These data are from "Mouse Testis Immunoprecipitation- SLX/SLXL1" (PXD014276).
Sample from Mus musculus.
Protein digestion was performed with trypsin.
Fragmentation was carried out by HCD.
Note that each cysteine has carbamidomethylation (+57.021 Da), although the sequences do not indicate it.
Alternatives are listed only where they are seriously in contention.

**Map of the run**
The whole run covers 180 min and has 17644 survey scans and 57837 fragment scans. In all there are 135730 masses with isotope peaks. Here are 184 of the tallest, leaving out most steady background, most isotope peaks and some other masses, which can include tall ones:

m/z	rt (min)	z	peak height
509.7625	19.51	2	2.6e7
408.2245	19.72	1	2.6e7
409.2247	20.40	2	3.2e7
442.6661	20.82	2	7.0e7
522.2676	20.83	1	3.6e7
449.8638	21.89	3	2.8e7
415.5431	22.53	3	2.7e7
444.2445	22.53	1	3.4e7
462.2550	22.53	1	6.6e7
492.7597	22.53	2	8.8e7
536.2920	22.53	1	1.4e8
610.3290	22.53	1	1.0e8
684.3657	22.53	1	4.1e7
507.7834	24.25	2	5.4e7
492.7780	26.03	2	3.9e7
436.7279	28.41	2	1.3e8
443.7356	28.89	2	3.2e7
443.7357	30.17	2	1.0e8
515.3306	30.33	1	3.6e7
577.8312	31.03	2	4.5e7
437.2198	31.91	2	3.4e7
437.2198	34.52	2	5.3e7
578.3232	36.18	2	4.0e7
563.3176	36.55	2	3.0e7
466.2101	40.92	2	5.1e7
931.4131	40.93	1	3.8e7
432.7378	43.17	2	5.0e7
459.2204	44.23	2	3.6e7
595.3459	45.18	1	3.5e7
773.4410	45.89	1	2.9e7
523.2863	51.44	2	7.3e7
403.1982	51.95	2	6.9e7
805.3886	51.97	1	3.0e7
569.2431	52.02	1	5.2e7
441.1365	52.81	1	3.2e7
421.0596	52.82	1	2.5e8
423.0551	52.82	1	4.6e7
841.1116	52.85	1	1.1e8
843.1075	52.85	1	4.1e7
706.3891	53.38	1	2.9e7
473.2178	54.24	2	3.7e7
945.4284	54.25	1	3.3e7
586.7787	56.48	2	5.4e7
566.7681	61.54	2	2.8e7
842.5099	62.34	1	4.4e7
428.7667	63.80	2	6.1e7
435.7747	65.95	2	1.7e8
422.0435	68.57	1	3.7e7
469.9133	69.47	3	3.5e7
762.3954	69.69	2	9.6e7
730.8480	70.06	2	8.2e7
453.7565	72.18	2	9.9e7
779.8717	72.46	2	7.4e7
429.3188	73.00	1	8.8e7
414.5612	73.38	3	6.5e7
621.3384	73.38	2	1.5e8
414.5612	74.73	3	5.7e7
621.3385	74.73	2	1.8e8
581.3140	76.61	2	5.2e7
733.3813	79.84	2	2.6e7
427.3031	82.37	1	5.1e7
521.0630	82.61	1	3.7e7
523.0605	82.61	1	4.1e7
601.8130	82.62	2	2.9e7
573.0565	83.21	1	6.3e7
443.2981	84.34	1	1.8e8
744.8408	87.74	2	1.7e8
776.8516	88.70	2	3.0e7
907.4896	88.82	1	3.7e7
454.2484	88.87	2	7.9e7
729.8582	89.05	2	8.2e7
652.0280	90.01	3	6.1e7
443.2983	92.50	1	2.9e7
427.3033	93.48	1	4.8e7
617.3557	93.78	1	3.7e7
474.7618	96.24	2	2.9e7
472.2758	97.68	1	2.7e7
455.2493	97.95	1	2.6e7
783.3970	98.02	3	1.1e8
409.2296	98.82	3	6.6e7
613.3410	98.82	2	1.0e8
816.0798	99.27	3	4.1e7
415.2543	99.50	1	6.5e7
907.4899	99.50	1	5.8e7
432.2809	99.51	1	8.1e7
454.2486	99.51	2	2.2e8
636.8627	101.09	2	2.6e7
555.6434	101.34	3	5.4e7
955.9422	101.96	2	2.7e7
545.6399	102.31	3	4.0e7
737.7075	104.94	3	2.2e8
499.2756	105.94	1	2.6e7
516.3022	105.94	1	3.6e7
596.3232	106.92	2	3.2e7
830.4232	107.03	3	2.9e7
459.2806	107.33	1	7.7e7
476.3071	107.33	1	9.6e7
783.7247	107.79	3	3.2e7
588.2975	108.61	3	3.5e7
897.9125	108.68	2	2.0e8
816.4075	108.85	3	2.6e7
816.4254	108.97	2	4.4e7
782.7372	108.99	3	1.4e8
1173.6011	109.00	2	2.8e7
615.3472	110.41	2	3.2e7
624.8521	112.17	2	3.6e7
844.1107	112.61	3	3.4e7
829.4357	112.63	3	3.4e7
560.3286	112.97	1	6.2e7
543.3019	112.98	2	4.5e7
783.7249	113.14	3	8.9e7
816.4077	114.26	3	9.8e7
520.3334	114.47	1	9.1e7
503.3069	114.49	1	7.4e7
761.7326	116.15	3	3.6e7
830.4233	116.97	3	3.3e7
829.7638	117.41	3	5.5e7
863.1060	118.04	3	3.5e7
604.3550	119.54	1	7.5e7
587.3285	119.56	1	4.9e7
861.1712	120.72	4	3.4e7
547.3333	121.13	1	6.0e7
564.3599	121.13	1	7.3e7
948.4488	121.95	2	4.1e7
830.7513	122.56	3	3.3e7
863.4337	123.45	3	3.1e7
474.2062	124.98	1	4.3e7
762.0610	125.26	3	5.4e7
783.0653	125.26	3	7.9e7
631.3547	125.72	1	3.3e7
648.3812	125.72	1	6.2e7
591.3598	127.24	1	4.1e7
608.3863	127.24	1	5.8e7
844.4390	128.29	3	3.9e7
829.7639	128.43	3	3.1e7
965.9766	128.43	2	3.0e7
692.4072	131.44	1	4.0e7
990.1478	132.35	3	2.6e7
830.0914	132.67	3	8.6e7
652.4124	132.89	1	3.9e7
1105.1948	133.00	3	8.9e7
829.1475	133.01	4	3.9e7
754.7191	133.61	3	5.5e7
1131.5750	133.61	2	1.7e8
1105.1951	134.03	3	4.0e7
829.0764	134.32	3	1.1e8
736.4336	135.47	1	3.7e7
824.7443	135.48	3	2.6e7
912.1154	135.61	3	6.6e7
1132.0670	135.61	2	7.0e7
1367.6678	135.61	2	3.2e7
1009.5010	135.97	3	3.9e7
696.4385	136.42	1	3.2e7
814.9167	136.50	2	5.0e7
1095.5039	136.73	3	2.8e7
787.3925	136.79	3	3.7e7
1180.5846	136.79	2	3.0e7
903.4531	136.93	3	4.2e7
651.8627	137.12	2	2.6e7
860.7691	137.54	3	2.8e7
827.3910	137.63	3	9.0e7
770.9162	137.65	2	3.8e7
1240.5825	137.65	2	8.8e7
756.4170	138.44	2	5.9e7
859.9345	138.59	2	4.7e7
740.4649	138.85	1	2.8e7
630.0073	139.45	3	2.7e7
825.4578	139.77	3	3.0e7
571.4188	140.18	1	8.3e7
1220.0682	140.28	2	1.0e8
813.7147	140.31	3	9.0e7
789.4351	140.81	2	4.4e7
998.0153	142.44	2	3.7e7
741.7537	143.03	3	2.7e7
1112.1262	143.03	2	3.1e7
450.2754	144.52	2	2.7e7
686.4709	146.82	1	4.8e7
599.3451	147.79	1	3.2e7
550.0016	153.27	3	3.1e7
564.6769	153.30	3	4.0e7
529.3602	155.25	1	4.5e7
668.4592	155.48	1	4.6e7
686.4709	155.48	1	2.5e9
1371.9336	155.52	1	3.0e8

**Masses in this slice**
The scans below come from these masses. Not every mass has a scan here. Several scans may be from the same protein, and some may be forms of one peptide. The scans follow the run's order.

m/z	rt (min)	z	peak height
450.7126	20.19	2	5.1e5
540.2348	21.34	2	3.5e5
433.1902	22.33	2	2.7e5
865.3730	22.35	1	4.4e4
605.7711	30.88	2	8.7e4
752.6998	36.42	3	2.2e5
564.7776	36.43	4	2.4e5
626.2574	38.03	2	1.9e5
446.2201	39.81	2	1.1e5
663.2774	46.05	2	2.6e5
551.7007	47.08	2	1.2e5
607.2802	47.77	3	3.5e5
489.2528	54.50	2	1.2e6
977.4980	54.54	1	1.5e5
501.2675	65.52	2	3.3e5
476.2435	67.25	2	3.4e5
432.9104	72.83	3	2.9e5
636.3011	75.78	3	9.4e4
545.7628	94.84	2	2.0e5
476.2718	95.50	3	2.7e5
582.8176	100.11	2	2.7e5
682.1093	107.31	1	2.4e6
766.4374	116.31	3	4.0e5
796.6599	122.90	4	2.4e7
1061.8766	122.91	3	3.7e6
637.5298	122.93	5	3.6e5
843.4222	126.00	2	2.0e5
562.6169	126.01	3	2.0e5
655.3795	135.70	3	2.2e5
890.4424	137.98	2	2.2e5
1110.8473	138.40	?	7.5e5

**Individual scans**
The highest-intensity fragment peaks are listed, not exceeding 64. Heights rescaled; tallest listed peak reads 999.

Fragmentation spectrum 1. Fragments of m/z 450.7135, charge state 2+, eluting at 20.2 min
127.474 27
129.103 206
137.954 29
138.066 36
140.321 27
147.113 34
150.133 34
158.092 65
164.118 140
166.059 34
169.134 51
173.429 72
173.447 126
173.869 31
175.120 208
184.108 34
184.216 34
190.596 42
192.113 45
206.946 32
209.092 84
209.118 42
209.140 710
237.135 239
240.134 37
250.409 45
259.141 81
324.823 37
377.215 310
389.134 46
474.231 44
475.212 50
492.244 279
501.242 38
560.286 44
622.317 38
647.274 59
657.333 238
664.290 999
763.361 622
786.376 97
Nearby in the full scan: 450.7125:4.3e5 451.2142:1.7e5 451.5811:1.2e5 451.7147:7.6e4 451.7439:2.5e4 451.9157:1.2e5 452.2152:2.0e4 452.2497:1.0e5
Potential peptides:
1) HVGDDTTR, 99%
Assignments: y1-NH3 = 158.09; y1 = 175.12; a2 = 209.14; b2 = 237.14; y2-NH3 = 259.14; y3 = 377.22; int GDDT = 389.13; y4-H2O = 474.23; y4-NH3 = 475.21; y4 = 492.24; y6 = 664.29; y7 = 763.36

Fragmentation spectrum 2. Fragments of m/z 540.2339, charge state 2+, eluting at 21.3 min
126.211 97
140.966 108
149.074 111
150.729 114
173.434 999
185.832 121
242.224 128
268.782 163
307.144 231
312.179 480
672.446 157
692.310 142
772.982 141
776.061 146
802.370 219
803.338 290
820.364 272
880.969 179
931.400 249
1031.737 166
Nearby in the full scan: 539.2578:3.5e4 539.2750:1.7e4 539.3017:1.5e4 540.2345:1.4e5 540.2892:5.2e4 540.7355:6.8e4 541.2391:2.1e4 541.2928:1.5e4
Potential peptides:
1) MQQEQQCK, 90%
Assignments: y2 = 307.14; y5 = 692.31; y6-NH3 = 803.34; y6 = 820.36; y7-NH3 = 931.40

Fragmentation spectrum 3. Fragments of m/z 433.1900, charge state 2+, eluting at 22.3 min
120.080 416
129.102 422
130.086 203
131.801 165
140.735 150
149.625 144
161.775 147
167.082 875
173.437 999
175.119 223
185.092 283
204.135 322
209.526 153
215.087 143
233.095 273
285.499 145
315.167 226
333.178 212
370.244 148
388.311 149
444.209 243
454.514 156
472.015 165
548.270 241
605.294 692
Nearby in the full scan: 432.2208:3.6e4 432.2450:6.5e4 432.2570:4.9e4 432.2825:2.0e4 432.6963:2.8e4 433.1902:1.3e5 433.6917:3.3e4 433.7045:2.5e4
Potential peptides:
1) EMGSQEGK, 98%
Assignments: y1-H2O = 129.10; y1-NH3 = 130.09; y2 = 204.14; a2 = 233.10; y3-H2O = 315.17; y3 = 333.18; y4-NH3 = 444.21; y5 = 548.27; y6 = 605.29

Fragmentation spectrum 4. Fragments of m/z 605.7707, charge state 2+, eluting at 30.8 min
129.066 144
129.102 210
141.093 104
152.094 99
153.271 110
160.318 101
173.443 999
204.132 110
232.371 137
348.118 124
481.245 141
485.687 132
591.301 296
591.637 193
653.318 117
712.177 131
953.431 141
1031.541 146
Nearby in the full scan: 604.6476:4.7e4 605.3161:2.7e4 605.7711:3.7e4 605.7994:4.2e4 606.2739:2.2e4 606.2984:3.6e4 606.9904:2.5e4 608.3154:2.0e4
Potential peptides:
1) EQANDTANYGK, 90%
Assignments: y1-H2O = 129.10; y2 = 204.13; y4 = 481.25; y6 = 653.32; y9 = 953.43

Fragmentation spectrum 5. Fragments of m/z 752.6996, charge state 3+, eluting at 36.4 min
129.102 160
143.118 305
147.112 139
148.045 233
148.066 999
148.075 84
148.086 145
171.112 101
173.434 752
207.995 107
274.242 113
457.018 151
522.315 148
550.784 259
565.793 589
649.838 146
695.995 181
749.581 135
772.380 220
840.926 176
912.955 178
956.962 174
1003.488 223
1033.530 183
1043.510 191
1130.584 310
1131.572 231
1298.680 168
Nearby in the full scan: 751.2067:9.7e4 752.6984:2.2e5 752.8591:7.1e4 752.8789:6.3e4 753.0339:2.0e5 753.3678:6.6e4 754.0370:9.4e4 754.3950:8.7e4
Potential peptides:
1) GLSSSSGHASSPAPPSRPSSSTSK, 90%
Assignments: y1-H2O = 129.10; a2 = 143.12; y1 = 147.11; b2 = 171.11; y11 2+ = 565.79; y13 2+ = 649.84; y22 3+ = 696.00; y16 2+ = 772.38; y17 2+ = 840.93; y19 2+ = 912.96; y10 = 1033.53; y22 2+ = 1043.51; y11 = 1130.58; y13 = 1298.68

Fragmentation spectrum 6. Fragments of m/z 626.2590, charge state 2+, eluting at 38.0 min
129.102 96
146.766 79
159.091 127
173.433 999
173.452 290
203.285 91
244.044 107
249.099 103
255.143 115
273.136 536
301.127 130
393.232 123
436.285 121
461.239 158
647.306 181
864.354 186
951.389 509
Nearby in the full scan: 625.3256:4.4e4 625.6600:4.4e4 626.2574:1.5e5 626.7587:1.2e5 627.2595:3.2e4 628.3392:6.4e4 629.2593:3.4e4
Potential peptides:
1) NWSGCGEGEQK, 90%
Assignments: y1-H2O = 129.10; imm W = 159.09; a2 = 273.14; b2 = 301.13; y4 = 461.24; y6 = 647.31; y8 = 864.35; y9 = 951.39

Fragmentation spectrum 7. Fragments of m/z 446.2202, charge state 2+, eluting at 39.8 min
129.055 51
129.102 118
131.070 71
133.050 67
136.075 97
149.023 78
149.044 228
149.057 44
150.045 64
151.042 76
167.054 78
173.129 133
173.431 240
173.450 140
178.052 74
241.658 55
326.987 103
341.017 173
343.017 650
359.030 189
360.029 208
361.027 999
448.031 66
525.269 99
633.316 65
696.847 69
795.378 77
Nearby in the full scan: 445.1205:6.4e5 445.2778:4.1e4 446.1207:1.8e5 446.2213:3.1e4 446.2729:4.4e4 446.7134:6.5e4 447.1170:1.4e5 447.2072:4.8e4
Potential peptides: unknown

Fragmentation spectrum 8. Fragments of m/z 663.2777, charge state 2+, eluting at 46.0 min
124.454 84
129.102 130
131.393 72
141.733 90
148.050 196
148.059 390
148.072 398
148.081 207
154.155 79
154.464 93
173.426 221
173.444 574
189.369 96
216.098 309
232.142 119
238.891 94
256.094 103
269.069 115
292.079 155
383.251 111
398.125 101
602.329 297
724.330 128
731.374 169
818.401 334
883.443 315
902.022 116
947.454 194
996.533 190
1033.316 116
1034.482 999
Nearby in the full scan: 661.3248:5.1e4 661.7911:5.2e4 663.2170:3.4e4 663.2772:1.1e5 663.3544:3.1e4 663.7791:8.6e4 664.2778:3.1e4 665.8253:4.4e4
Potential peptides:
1) MCSESEQLEGR, 99%
Assignments: y2 = 232.14; b2 = 292.08; y5 = 602.33; y6 = 731.37; y7 = 818.40; y8 = 947.45; y9 = 1034.48

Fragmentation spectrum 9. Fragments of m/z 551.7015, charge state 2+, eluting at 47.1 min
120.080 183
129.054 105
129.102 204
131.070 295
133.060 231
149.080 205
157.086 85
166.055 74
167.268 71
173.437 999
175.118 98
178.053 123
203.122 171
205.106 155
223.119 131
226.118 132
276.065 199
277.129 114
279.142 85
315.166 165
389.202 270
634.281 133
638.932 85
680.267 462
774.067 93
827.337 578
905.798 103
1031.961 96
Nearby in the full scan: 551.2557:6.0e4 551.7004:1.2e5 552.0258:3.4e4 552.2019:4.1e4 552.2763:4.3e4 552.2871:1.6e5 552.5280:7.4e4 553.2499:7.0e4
Potential peptides:
1) DCFSEECR, 90%
Assignments: imm F = 120.08; y1 = 175.12; b2 = 276.07; y5 = 680.27; y6 = 827.34

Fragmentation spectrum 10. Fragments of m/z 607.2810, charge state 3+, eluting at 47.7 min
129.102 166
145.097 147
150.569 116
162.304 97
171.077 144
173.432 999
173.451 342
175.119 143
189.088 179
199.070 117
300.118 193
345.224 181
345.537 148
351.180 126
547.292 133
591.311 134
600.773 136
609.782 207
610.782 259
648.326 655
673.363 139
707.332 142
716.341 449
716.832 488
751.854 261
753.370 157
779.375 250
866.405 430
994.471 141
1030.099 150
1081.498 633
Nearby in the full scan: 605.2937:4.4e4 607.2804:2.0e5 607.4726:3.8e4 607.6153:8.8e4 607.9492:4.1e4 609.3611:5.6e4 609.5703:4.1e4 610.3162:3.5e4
Potential peptides:
1) ESTAGGVHSQSMGSELSR, 99%
Assignments: y1 = 175.12; a2 = 189.09; b2-H2O = 199.07; b3-H2O = 300.12; int GGVH = 351.18; y5 = 591.31; y11-H2O 2+ = 600.77; y11 2+ = 609.78; y6 = 648.33; y14-H2O 2+ = 707.33; y14 2+ = 716.34; y15 2+ = 751.85; y7 = 779.38; y8 = 866.41; y9 = 994.47; y10 = 1081.50

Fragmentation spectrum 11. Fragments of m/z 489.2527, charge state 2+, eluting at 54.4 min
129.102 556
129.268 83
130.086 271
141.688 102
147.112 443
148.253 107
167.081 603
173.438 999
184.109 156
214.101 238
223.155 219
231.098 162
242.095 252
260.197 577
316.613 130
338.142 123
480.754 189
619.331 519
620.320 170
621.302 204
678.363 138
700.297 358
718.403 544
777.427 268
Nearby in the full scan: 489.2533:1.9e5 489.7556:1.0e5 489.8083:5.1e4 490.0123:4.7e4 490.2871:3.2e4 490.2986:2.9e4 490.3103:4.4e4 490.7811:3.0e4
Potential peptides:
1) QMVETELK, 90%
Assignments: y1-H2O = 129.10; y1-NH3 = 130.09; y1 = 147.11; int ET = 231.10; b2-H2O = 242.10; y2 = 260.20; y5 = 619.33; b6-H2O = 700.30; y6 = 718.40

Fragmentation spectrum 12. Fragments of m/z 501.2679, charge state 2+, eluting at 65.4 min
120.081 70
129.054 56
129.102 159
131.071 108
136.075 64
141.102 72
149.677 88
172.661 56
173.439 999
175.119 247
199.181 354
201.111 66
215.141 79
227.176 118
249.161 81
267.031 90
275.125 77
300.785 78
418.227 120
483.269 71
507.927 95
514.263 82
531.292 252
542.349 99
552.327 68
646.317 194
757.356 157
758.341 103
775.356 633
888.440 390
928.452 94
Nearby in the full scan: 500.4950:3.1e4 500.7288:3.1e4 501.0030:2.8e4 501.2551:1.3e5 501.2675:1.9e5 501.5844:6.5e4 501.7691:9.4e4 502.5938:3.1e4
Potential peptides:
1) ILEDQLDR, 99%
Assignments: y1 = 175.12; a2 = 199.18; b2 = 227.18; y4-NH3 = 514.26; y4 = 531.29; y5 = 646.32; y6-H2O = 757.36; y6-NH3 = 758.34; y6 = 775.36; y7 = 888.44

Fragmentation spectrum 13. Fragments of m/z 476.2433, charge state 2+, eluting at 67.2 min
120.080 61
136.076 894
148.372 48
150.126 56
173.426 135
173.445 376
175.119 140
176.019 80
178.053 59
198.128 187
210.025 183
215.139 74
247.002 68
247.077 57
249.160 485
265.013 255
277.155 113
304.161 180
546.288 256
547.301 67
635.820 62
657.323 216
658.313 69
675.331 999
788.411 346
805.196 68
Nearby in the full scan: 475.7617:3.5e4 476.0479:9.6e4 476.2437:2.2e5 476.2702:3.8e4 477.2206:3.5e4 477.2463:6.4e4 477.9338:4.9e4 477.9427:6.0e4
Potential peptides:
1) YLELEER, 99%
Assignments: imm Y = 136.08; y1 = 175.12; a2 = 249.16; b2 = 277.16; y2 = 304.16; y4 = 546.29; y5-H2O = 657.32; y5 = 675.33; y6 = 788.41

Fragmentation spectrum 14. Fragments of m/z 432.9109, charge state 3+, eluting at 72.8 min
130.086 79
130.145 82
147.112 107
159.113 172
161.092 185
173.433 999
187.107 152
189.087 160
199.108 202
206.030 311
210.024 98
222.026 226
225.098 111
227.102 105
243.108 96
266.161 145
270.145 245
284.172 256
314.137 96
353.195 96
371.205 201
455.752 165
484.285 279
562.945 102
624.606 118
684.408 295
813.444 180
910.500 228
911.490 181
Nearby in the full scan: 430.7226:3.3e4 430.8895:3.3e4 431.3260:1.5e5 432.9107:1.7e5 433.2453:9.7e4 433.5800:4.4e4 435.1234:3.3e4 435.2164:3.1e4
Potential peptides:
1) TSVVPESILSHK, 99%
Assignments: y1-NH3 = 130.09; y1 = 147.11; int SV-CO = 159.11; a2 = 161.09; int SV = 187.11; b2 = 189.09; int PE-CO = 199.11; int SH = 225.10; int PE = 227.10; y2-H2O = 266.16; b3-H2O = 270.15; y2 = 284.17; int PES = 314.14; y3-H2O = 353.20; y3 = 371.21; y8 2+ = 455.75; b5 = 484.29; y6 = 684.41; b8 = 813.44; y8 = 910.50

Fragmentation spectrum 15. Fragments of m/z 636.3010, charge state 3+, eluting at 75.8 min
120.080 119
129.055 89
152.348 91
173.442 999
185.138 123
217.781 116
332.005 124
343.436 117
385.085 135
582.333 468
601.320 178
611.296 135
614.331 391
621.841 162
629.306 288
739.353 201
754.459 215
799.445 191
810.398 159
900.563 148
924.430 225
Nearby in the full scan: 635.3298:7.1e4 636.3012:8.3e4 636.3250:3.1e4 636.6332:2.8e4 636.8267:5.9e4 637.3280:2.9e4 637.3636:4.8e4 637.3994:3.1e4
Potential peptides:
1) HSFSGLPEQNACLYQR, 90%
Assignments: imm F = 120.08; b6-H2O = 611.30; b6 = 629.31; y5 = 739.35; y6 = 810.40; y7 = 924.43

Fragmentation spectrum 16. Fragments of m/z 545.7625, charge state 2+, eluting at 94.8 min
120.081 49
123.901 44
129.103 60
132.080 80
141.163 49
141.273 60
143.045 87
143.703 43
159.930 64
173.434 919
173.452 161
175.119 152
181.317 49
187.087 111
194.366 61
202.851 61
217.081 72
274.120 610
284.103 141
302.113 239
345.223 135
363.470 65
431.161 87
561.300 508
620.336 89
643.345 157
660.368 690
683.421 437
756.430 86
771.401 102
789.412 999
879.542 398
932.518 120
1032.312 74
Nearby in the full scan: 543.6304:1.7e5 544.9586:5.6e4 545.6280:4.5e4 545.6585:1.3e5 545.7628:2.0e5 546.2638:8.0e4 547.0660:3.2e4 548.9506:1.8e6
Potential peptides:
1) DWEVSEGLR, 99%
Assignments: y1 = 175.12; int SE = 217.08; a2 = 274.12; b2-H2O = 284.10; b2 = 302.11; y3 = 345.22; b3 = 431.16; y5 = 561.30; y6-NH3 = 643.35; y6 = 660.37; y7-H2O = 771.40; y7 = 789.41

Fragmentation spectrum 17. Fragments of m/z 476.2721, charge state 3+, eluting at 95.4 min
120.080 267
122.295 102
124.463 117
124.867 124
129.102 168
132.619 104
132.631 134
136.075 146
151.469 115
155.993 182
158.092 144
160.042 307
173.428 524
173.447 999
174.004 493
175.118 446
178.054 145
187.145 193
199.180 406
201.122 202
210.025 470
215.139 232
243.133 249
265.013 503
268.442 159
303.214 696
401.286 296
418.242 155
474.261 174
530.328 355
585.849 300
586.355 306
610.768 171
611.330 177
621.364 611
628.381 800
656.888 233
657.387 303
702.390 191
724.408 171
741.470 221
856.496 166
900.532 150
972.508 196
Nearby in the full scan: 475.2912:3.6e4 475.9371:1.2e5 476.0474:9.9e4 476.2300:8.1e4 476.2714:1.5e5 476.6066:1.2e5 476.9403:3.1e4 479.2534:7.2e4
Potential peptides:
1) NAALREELELLR, 99%
Assignments: a2 = 158.09; y1 = 175.12; y3 = 401.29; y4 = 530.33; y9 2+ = 585.85; y9 2+ isotope = 586.36; y10 2+ = 621.36; y11 2+ = 656.89; y11 2+ isotope = 657.39

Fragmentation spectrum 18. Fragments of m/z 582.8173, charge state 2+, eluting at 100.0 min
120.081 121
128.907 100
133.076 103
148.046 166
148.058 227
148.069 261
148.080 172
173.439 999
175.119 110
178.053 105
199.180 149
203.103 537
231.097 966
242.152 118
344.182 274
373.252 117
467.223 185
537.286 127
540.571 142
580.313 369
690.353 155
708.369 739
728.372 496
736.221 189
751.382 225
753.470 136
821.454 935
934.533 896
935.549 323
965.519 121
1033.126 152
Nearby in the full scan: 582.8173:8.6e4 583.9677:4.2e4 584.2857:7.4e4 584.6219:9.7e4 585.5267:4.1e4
Potential peptides:
1) TELLQLYER, 99%
Assignments: y1 = 175.12; a2 = 203.10; b2 = 231.10; int LQ = 242.15; b3 = 344.18; y3 = 467.22; y4 = 580.31; y5-H2O = 690.35; y5 = 708.37; y6 = 821.45; y7 = 934.53

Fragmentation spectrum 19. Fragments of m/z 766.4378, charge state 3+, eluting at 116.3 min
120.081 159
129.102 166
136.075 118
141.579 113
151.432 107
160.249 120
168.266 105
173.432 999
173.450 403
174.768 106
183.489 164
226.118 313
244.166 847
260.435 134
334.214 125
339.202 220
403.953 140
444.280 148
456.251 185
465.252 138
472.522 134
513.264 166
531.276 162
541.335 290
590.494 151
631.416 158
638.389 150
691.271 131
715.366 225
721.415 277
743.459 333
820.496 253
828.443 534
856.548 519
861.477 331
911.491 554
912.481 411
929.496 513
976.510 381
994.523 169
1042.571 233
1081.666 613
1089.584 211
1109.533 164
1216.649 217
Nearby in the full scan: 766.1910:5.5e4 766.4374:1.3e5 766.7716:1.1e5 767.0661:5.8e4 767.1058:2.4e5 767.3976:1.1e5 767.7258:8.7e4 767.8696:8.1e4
Potential peptides:
1) KLDSSPSLTLSSPQISLVTVPK, 90%
Assignments: y1-H2O = 129.10; int PQ = 226.12; y2 = 244.17; b3-H2O = 339.20; y4 = 444.28; b9-H2O 2+ = 456.25; b9 2+ = 465.25; b5-H2O = 513.26; b5 = 531.28; y10 2+ = 541.34; int PQISLV = 638.39; b7 = 715.37; y7 = 743.46; b8 = 828.44; y8 = 856.55; b9-H2O = 911.49; b9-NH3 = 912.48; b9 = 929.50; b10 = 1042.57; y10 = 1081.67; b12 = 1216.65

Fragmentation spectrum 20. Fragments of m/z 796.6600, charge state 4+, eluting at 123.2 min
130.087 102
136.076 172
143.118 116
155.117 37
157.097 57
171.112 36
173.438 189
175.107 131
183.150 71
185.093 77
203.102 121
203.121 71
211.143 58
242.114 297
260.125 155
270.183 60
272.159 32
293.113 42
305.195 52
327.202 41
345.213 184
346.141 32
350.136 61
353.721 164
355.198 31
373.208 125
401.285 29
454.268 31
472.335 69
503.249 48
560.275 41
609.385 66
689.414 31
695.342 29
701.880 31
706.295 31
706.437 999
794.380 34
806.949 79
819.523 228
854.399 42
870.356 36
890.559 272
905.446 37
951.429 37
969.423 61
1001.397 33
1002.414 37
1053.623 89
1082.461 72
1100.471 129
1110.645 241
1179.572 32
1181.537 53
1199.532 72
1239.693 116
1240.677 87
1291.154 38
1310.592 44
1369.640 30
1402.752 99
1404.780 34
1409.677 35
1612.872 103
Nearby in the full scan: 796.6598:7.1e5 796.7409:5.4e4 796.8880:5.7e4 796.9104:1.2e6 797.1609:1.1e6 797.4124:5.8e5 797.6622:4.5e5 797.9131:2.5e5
Potential peptides:
1) TTGIVMDSGDGVTHTVPIYEGYALPHAILR, 90%
Assignments: imm Y = 136.08; int GI-CO = 143.12; int GV = 157.10; int GI = 171.11; a2 = 175.11; int PI-CO = 183.15; b2-H2O = 185.09; b2 = 203.10; int PI = 211.14; b3-H2O = 242.11; b3 = 260.13; int GIV = 270.18; int TGI = 272.16; int YE = 293.11; y5 2+ = 305.20; y6-NH3 2+ = 345.21; int VMD = 346.14; int YEG = 350.14; y6 2+ = 353.72; b4-H2O = 355.20; b4 = 373.21; y3 = 401.29; b5-H2O = 454.27; int PIYE = 503.25; int PIYEG = 560.28; y5 = 609.39; y6-NH3 = 689.41; y12 2+ = 701.88; y6 = 706.44; y14 2+ = 806.95; y7 = 819.52; y8 = 890.56; y9 = 1053.62; y10 = 1110.65; y11 = 1239.69; y24 2+ = 1291.15; y12 = 1402.75; y14 = 1612.87

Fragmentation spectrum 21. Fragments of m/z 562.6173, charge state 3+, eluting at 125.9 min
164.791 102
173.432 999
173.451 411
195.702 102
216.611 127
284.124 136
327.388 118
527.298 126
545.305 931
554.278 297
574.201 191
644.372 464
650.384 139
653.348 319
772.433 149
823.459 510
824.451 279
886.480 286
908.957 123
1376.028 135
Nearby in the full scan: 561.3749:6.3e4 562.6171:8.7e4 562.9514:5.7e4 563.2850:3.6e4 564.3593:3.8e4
Potential peptides:
1) ADEEEILNQVEQLR, 90%
Assignments: y4-H2O = 527.30; y4 = 545.31; b5 = 574.20; y5 = 644.37; y6 = 772.43; y7 = 886.48

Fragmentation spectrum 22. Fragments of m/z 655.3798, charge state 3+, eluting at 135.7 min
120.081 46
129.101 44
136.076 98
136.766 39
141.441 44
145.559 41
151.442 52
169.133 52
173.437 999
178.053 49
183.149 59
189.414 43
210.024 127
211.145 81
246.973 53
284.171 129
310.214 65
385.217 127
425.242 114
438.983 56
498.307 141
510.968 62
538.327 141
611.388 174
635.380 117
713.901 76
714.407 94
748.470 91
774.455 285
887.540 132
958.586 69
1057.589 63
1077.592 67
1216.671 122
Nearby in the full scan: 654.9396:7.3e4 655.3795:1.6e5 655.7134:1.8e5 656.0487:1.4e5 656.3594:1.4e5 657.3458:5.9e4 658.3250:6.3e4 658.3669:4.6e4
Potential peptides:
1) LPVIDPISGNALYILTHK, 99%
Assignments: imm Y = 136.08; a2 = 183.15; b2 = 211.15; y2 = 284.17; b3 = 310.21; y3 = 385.22; int PVID = 425.24; y4 = 498.31; b5 = 538.33; y5 = 611.39; b6 = 635.38; y13 2+ = 713.90; y13 2+ isotope = 714.41; b7 = 748.47; y6 = 774.46; y7 = 887.54; y8 = 958.59; b11 = 1077.59; y11 = 1216.67

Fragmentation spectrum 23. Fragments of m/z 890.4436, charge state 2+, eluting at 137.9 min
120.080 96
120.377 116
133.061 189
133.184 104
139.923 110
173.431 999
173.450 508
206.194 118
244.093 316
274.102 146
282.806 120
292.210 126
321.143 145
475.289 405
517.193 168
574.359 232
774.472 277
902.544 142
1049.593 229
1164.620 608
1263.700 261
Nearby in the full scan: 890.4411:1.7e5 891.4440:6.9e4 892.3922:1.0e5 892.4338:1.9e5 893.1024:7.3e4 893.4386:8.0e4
Potential peptides:
1) DQSGEVDFQSLVSQLK, 99%
Assignments: imm F = 120.08; b2 = 244.09; int SGE = 274.10; y4 = 475.29; b5 = 517.19; y5 = 574.36; y7 = 774.47; y8 = 902.54; y9 = 1049.59; y10 = 1164.62; y11 = 1263.70

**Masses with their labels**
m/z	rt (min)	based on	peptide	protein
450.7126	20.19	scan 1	HVGDDTTR	Smg6
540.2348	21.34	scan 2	MQQEQQCK	Odad1
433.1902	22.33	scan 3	EMGSQEGK	Smg6
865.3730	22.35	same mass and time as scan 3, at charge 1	EMGSQEGK	Smg6
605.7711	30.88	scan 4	EQANDTANYGK	Smg6
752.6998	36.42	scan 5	GLSSSSGHASSPAPPSRPSSSTSK	Odad1
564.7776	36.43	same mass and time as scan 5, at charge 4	GLSSSSGHASSPAPPSRPSSSTSK	Odad1
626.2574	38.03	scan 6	NWSGCGEGEQK	Smg6
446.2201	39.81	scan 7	unknown	-
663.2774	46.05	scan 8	MCSESEQLEGR	Odad1
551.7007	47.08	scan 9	DCFSEECR	Smg6
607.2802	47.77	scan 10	ESTAGGVHSQSMGSELSR	Odad1
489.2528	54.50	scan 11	QMVETELK	Ywhae
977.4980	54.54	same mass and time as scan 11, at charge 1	QMVETELK	Ywhae
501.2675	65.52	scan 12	ILEDQLDR	Odad1
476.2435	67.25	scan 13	YLELEER	Odad1
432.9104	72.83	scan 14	TSVVPESILSHK	Odad1
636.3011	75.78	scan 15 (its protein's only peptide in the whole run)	HSFSGLPEQNACLYQR	Ofd1 (rests on one peptide)
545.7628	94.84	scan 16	DWEVSEGLR	Odad1
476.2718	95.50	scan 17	NAALREELELLR	Odad1
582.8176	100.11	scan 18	TELLQLYER	Smg6
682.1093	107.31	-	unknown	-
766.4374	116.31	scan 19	KLDSSPSLTLSSPQISLVTVPK	Odad1
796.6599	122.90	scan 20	TTGIVMDSGDGVTHTVPIYEGYALPHAILR	Actg1 (or a close relative)
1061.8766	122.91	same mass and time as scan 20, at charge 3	TTGIVMDSGDGVTHTVPIYEGYALPHAILR	Actg1 (or a close relative)
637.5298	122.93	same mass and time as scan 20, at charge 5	TTGIVMDSGDGVTHTVPIYEGYALPHAILR	Actg1 (or a close relative)
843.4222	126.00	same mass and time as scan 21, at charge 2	ADEEEILNQVEQLR	Smg6
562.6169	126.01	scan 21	ADEEEILNQVEQLR	Smg6
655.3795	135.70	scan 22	LPVIDPISGNALYILTHK	Prkag2
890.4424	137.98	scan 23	DQSGEVDFQSLVSQLK	Phka1
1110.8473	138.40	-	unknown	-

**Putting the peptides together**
- Scans 1, 3, 4, 6, 9, 18 and 21: 7 peptides of Telomerase-binding protein EST1A (Smg6, P61406). These scans cover residues 162-175, 329-339, 616-624, 739-749, 844-851, 956-963 and 1165-1172 of its 1418 residues.
- Scans 2, 5, 8, 10, 12, 13, 14, 16, 17 and 19: 10 peptides of Outer dynein arm-docking complex subunit 1 (Odad1, Q3UX62). These scans cover residues 118-125, 137-148, 249-257, 291-297, 338-345, 354-364, 503-524, 529-540 and 611-652 of its 658 residues.